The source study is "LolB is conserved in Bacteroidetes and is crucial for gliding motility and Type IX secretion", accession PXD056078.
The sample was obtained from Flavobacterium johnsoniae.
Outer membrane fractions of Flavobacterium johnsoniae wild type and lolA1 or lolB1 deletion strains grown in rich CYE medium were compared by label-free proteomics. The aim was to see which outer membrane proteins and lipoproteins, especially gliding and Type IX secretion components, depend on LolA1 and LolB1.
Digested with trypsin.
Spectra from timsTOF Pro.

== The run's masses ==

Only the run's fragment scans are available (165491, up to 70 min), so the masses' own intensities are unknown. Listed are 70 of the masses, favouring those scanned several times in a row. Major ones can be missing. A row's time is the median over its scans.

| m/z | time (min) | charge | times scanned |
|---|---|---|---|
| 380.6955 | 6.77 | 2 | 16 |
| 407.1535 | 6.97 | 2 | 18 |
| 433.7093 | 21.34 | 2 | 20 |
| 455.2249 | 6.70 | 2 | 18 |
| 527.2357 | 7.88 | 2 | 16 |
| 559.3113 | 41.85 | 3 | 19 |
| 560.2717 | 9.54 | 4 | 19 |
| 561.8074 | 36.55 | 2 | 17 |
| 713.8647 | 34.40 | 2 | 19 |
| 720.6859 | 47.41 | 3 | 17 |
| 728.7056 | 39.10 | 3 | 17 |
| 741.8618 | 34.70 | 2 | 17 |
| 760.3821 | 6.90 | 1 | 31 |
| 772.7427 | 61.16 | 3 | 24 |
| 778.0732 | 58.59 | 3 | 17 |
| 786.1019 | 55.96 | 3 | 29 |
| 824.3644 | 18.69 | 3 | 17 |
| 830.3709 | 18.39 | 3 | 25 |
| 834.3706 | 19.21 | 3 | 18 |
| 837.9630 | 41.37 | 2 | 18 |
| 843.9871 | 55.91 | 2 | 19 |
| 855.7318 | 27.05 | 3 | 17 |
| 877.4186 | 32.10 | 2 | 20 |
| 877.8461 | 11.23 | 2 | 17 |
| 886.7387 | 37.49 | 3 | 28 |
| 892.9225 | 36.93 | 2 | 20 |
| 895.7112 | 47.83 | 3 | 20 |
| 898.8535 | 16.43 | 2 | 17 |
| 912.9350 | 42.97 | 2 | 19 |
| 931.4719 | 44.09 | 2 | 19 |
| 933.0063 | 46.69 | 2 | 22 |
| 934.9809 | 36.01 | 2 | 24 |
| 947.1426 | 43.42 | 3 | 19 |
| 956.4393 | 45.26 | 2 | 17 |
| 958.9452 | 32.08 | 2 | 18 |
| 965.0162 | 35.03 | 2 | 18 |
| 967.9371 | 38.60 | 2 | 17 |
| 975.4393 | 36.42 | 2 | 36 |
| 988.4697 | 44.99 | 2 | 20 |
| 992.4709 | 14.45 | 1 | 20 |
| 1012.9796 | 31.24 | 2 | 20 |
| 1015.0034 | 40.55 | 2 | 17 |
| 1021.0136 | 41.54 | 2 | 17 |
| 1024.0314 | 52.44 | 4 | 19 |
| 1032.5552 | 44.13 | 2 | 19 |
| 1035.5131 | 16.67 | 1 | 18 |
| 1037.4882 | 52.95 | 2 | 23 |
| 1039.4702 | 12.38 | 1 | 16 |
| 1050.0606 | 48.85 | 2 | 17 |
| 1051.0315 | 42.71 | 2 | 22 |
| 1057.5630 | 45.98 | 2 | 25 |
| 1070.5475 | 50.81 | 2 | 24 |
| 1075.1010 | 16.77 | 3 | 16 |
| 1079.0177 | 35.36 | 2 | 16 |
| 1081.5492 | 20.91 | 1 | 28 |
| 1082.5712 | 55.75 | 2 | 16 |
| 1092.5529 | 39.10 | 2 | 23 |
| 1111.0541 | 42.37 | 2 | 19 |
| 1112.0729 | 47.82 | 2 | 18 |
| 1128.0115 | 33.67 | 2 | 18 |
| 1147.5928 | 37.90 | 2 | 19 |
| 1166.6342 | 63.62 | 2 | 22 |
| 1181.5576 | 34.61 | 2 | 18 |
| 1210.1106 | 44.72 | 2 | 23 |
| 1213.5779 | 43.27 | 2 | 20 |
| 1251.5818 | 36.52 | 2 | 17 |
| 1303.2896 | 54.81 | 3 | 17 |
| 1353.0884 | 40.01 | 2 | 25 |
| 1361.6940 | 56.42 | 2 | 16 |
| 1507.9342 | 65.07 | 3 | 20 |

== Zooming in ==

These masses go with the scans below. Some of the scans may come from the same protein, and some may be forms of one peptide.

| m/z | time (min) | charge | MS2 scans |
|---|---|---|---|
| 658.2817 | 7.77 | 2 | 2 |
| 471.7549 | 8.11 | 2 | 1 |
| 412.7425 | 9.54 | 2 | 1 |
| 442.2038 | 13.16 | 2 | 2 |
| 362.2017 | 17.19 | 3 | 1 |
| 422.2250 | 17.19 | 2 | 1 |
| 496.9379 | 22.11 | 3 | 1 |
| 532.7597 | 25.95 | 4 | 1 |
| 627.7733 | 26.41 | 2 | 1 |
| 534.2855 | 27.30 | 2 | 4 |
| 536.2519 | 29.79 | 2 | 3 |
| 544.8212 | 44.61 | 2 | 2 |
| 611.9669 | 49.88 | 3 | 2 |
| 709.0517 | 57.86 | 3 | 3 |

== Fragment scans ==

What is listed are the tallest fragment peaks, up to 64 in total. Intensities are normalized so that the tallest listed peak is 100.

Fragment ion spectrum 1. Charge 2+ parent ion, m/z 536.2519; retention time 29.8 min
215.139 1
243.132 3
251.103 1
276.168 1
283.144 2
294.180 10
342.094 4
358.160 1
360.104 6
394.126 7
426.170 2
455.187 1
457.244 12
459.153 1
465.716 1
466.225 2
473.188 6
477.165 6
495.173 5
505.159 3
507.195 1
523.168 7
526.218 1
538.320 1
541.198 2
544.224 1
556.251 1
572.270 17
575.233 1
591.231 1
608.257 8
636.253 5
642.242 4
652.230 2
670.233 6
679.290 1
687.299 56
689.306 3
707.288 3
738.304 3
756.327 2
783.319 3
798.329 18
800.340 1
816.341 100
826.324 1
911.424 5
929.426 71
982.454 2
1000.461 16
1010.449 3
Interpreted peaks: {"y2": 294.180, "y3": 457.244, "y4": 572.270, "y5": 687.299, "y6": 816.341, "y7": 929.426, "y8": 1000.461, "y2-H2O": 276.168, "y6-H2O": 798.329, "y8-H2O": 982.454, "LE-CO internal": 215.139, "LE internal": 243.132, "EDD-H2O internal": 342.094, "LED internal": 358.160, "EDD internal": 360.104, "DDY internal": 394.126, "LEDD internal": 473.188, "EDDY internal": 523.168}
Best match: AALEDDYFK
Estimated confidence: very strong, 99%
Source protein: Citrate synthase (SAMN05444388_103357, A0A1M5L6G4)

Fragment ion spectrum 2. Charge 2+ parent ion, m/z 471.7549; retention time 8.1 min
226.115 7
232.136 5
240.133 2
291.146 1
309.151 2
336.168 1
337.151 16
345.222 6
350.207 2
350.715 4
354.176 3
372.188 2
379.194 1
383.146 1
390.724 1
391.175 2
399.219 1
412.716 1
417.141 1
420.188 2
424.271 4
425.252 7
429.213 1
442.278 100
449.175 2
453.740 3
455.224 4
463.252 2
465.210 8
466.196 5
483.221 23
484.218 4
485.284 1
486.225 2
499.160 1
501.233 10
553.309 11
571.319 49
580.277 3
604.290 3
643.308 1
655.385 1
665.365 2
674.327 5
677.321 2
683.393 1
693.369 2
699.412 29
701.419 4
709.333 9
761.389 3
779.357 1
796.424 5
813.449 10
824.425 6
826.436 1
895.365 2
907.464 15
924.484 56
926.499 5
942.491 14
Interpreted peaks: {"y2": 232.136, "y3": 345.222, "y4": 442.278, "y5": 571.319, "y6": 699.412, "y6^2": 350.207, "y7": 813.449, "b3": 372.188, "b4": 501.233, "y4-NH3": 425.252, "y5-H2O": 553.309, "y7-NH3": 796.424, "b3-H2O": 354.176, "b4-H2O": 483.221, "b5-H2O": 580.277, "b6-H2O": 693.369, "p": 942.491}
Best match: ENKEPIGR
Estimated confidence: very strong, 99%
Source protein: Citrate synthase (SAMN05444388_103357, A0A1M5L6G4)

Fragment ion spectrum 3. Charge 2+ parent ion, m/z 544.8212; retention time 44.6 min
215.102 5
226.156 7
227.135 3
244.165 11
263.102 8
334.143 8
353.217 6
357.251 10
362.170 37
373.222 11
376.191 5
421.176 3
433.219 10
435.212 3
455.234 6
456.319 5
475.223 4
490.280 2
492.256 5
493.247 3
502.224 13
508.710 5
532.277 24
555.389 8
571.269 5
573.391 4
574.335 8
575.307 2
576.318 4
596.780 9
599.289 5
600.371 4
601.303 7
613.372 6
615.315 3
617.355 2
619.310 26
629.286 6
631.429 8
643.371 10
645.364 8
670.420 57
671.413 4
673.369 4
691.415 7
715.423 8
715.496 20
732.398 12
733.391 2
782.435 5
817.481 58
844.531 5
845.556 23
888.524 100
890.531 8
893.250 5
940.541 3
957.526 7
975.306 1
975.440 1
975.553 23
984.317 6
Interpreted peaks: {"y2": 244.165, "y3": 357.251, "y4": 456.319, "y5": 555.389, "y6": 670.420, "y7": 817.481, "y8": 888.524, "y9": 975.553, "b7": 732.398, "y2-H2O": 226.156, "b6-H2O": 615.315, "DV internal": 215.102, "FD internal": 263.102, "AFD internal": 334.143, "FDV internal": 362.170, "SAFD internal": 421.176}
Best match: LSAFDVVLPK
Estimated confidence: very strong, 99%
Source protein: Phosphoribosylaminoimidazole-succinocarboxamide synthase (purC, A5FGB9)

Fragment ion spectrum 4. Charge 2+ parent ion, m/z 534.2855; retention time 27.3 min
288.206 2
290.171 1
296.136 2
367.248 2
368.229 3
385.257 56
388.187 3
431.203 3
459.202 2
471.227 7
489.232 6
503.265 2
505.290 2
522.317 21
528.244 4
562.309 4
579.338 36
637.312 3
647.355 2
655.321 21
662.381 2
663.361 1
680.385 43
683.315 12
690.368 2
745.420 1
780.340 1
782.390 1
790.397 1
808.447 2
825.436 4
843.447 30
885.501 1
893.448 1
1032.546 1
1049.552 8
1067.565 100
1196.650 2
Interpreted peaks: {"y2": 288.206, "y3": 385.257, "y4": 522.317, "y5": 579.338, "y5^2": 290.171, "y6": 680.385, "y7": 843.447, "b3": 388.187, "b4": 489.232, "b6": 683.315, "b8": 893.448, "y3-H2O": 367.248, "y3-NH3": 368.229, "y4-NH3": 505.290, "y5-NH3": 562.309, "y6-H2O": 662.381, "y6-NH3": 663.361, "y7-H2O": 825.436, "b4-H2O": 471.227, "b5-H2O": 528.244, "a6": 655.321, "p": 1067.565, "TGH internal": 296.136, "YTGH internal": 459.202}
Best match: (pyro)-QIYTGHPLR
Estimated confidence: very strong, 99%
Source protein: Citrate synthase (SAMN05444388_103357, A0A1M5L6G4)

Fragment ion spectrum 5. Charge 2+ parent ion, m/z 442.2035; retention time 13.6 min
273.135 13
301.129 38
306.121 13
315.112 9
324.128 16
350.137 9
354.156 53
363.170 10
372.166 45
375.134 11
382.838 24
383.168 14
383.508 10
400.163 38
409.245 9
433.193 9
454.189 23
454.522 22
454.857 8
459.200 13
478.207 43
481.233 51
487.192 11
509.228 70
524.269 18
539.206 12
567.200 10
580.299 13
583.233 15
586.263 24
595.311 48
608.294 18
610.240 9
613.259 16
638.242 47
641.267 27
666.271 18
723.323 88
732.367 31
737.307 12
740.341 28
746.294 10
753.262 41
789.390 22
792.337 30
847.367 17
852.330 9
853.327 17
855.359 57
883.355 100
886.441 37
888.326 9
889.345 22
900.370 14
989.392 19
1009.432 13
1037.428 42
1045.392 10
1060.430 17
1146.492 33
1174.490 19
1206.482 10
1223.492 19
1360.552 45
Interpreted peaks: no ion series assigned
Best match: no reliable match

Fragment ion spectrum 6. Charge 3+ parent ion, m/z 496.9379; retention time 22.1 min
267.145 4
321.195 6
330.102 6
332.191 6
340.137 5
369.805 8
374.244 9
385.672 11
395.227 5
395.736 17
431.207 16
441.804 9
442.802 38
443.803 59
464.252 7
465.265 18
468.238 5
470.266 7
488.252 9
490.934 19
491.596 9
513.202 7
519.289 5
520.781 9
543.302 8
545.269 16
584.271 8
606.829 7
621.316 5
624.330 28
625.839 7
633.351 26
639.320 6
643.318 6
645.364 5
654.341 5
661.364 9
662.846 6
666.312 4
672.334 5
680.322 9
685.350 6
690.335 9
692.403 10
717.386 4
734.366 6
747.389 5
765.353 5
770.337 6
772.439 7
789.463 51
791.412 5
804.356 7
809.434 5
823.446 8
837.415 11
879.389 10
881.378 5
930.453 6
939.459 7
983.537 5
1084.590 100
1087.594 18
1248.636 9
Interpreted peaks: {"y5": 692.403, "y6": 789.463, "y6^2": 395.227, "y8": 983.537, "y9": 1084.590, "y10^2": 624.330, "y6-NH3": 772.439, "b4-H2O": 488.252, "b5-H2O": 545.269, "b11-H2O^2": 662.846, "p-H2O^3": 490.934}
Best match: QIYTGHPLREFK
Estimated confidence: strong, 90%
Source protein: Citrate synthase (SAMN05444388_103357, A0A1M5L6G4)

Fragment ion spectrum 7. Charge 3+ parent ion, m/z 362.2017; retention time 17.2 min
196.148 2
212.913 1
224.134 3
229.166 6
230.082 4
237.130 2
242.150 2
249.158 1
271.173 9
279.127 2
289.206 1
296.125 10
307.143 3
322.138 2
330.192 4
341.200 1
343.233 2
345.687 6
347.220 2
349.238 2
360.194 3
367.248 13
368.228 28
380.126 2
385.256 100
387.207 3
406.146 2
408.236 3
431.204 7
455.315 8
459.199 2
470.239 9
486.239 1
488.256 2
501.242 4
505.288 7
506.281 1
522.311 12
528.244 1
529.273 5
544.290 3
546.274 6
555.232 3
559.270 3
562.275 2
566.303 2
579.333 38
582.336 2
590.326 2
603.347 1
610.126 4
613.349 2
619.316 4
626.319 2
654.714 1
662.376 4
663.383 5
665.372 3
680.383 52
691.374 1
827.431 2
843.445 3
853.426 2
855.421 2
Relative to scan 4, this peptide measures about 17.03 Da heavier. The peaks in common include that scan's y3, y4, y5, y6 and y7.
Interpreted peaks: {"y3": 385.256, "y4": 522.311, "y5": 579.333, "y6": 680.383, "y7": 843.445, "b2": 242.150, "y2-NH3": 271.173, "y3-NH3": 368.228, "y4-NH3": 505.288, "y6-H2O": 662.376, "b3-H2O": 387.207, "b4-H2O": 488.256, "YTG internal": 322.138, "YTGH internal": 459.199}
Best match: QIYTGHPLR
Estimated confidence: very strong, 99%
Source protein: Citrate synthase (SAMN05444388_103357, A0A1M5L6G4)

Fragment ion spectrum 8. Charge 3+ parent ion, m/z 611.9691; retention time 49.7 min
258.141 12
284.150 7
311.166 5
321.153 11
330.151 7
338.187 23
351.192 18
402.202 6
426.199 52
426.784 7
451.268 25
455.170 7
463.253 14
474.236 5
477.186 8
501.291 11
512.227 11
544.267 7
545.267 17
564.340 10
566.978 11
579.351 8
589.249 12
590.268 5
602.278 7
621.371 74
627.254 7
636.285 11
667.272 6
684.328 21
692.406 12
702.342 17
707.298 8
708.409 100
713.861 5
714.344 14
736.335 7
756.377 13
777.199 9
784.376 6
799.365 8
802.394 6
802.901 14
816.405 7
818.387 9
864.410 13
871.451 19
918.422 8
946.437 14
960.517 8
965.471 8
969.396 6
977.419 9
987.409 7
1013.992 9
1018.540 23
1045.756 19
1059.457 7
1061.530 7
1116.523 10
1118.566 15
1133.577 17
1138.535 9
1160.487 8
Interpreted peaks: {"y2": 338.187, "y3": 451.268, "y4": 564.340, "y5": 621.371, "y6": 708.409, "y7": 871.451, "y8": 1018.540, "y9": 1133.577, "y2-NH3": 321.153, "y9-NH3": 1116.523, "y12-NH3^2": 713.861, "b6-NH3": 684.328, "b7-NH3": 799.365, "b8-NH3": 946.437, "PNVD internal": 426.199, "YPNV internal": 474.236, "PNVDFY internal": 736.335}
Best match: NLYPNVDFYSGIIYR
Estimated confidence: strong, 90%
Source protein: Citrate synthase (SAMN05444388_103357, A0A1M5L6G4)

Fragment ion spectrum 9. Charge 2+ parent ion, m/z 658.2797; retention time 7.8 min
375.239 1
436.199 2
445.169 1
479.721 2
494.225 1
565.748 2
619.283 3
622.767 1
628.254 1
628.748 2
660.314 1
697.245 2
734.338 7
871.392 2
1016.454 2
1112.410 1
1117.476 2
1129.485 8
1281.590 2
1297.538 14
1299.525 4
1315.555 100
Interpreted peaks: {"y3": 375.239, "y6": 734.338, "y7": 871.392, "y7^2": 436.199, "y8^2": 479.721, "y10": 1129.485, "y11^2": 622.767, "b5": 445.169, "b7": 697.245, "p": 1315.555}
Best match: ADNGSHDEDISR
Estimated confidence: very strong, 99%
Source protein: Phosphoribosylaminoimidazole-succinocarboxamide synthase (purC, A5FGB9)

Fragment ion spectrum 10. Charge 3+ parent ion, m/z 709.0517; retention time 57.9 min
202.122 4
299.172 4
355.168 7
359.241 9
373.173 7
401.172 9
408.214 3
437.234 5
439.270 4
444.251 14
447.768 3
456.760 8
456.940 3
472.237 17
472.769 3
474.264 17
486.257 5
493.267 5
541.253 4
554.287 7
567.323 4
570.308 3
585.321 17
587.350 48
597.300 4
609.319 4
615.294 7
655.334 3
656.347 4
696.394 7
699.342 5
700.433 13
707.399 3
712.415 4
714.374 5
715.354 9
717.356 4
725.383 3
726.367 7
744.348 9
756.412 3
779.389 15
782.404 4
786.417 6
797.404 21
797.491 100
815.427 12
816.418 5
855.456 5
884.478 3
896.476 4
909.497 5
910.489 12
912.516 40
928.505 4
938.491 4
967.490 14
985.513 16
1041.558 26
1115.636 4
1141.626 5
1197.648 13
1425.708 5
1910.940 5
Interpreted peaks: {"y3": 359.241, "y4": 474.264, "y5": 587.350, "y6": 700.433, "y7": 797.491, "y8": 912.516, "y8^2": 456.760, "y9": 1041.558, "y11": 1197.648, "b4": 373.173, "b5": 472.237, "b6": 585.321, "b7": 714.374, "b8": 815.427, "b9": 928.505, "b10": 985.513, "b14": 1425.708, "b4-H2O": 355.168, "b6-H2O": 567.323, "b8-H2O": 797.404, "b9-H2O": 910.489}
Best match: AATEVLETLGVEDPILDIAR
Estimated confidence: very strong, 99%
Source protein: Citrate synthase (SAMN05444388_103357, A0A1M5L6G4)

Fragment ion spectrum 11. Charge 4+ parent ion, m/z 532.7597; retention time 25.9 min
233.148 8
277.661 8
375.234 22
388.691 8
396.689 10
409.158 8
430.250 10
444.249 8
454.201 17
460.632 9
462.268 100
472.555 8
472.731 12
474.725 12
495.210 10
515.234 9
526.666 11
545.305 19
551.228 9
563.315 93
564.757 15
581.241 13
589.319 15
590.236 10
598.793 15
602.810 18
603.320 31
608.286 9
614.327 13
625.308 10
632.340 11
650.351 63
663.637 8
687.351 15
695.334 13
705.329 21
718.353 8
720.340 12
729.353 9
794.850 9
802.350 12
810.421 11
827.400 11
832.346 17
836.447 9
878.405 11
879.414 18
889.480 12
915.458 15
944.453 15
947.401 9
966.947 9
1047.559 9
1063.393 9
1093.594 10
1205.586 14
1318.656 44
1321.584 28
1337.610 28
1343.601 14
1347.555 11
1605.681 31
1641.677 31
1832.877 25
Interpreted peaks: {"y3": 375.234, "y4": 462.268, "y5": 563.315, "y6": 650.351, "b10^2": 602.810, "b11": 1318.656, "y5-H2O": 545.305, "y6-H2O": 632.340, "y7-H2O^2": 396.689, "y8-NH3^2": 454.201}
Best match: LFILHADHEQNC(cam)STSTVR
Estimated confidence: strong, 90%
Source protein: Citrate synthase (SAMN05444388_103357, A0A1M5L6G4)

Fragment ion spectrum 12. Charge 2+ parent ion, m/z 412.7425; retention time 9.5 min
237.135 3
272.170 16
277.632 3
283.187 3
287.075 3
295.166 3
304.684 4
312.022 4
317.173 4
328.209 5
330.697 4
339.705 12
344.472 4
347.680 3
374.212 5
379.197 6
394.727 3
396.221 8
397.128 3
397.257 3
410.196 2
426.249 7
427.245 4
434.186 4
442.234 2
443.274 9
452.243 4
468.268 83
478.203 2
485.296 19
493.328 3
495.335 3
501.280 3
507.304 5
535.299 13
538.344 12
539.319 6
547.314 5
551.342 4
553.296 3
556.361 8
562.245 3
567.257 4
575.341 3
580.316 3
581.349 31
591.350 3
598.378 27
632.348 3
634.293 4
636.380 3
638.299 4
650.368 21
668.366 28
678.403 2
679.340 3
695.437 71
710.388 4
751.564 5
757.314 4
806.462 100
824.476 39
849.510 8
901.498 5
Interpreted peaks: {"y2": 272.170, "y4": 485.296, "y5": 598.378, "y6": 695.437, "b6": 650.368, "y4-NH3": 468.268, "y5-NH3": 581.349, "y6-NH3": 678.403, "y6-NH3^2": 339.705, "b4-H2O": 379.197, "b5-H2O": 535.299, "b6-H2O": 632.348, "b6-NH3^2": 317.173, "p": 824.476}
Best match: EPIGRPR
Estimated confidence: strong, 95%
Source protein: Citrate synthase (SAMN05444388_103357, A0A1M5L6G4)

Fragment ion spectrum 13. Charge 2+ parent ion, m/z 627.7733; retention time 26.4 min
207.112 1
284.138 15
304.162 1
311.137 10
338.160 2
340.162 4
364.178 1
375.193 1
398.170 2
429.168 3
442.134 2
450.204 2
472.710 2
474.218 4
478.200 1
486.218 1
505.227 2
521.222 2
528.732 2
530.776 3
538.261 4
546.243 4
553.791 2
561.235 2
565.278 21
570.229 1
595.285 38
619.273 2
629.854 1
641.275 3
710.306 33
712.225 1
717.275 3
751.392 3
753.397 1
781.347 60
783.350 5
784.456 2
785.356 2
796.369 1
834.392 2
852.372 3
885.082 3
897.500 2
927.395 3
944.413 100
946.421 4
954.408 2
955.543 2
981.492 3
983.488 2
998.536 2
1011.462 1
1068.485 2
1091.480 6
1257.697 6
Interpreted peaks: {"y2": 304.162, "y3": 375.193, "y4": 538.261, "y5": 595.285, "y6": 710.306, "y7": 781.347, "y8": 944.413, "y8^2": 472.710, "y9": 1091.480, "y9^2": 546.243, "b2": 311.137, "b6": 717.275, "y8-NH3": 927.395}
Best match: YFYADGYAER
Estimated confidence: very strong, 99%
Source protein: Phosphoribosylaminoimidazole-succinocarboxamide synthase (purC, A5FGB9)

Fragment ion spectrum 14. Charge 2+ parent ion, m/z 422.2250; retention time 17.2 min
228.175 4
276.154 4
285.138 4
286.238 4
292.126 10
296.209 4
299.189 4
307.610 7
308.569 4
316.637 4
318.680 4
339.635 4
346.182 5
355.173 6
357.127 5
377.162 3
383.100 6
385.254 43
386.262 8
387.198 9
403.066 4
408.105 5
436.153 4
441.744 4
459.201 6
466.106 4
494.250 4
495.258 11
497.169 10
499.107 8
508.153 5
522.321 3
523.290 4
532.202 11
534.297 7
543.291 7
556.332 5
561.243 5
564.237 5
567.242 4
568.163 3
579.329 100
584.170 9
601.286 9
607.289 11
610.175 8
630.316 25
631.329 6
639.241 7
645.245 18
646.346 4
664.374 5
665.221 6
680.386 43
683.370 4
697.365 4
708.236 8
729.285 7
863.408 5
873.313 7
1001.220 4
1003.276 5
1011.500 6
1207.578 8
Against scan 7, the neutral mass is about 241.15 Da lighter. Shared peaks include that scan's y3, y4, y5 and y6.
Interpreted peaks: {"y3": 385.254, "y4": 522.321, "y5": 579.329, "y6": 680.386, "b4": 459.201}
Best match: YTGHPLR
Estimated confidence: strong, 95%
Source protein: Citrate synthase (SAMN05444388_103357, A0A1M5L6G4)

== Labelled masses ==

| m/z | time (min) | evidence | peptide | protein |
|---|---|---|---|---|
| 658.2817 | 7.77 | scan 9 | ADNGSHDEDISR | purC |
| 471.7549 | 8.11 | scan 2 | ENKEPIGR | Citrate synthase (A0A1M5L6G4) |
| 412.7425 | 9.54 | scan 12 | EPIGRPR | Citrate synthase (A0A1M5L6G4) |
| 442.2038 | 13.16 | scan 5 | unknown | - |
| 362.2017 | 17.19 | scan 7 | QIYTGHPLR | Citrate synthase (A0A1M5L6G4) |
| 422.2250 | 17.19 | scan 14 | YTGHPLR | Citrate synthase (A0A1M5L6G4) |
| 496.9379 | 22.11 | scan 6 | QIYTGHPLREFK | Citrate synthase (A0A1M5L6G4) |
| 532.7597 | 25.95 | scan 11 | LFILHADHEQNC(cam)STSTVR | Citrate synthase (A0A1M5L6G4) |
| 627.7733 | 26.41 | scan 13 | YFYADGYAER | purC |
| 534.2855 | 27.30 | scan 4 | (pyro)-QIYTGHPLR | Citrate synthase (A0A1M5L6G4) |
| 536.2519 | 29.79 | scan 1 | AALEDDYFK | Citrate synthase (A0A1M5L6G4) |
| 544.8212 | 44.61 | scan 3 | LSAFDVVLPK | purC |
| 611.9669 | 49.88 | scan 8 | NLYPNVDFYSGIIYR | Citrate synthase (A0A1M5L6G4) |
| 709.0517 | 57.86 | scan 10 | AATEVLETLGVEDPILDIAR | Citrate synthase (A0A1M5L6G4) |

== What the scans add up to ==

- Scans 1, 2, 4, 6, 7, 8, 10, 11, 12 and 14: 9 peptides of Citrate synthase (SAMN05444388_103357, A0A1M5L6G4). These scans cover residues 222-239, 322-341, 346-354, 357-371 and 401-422 of its 425 residues.
- Scans 3, 9 and 13: 3 peptides of Phosphoribosylaminoimidazole-succinocarboxamide synthase (purC, A5FGB9). These scans cover residues 42-51, 147-158 and 226-235 of its 317 residues.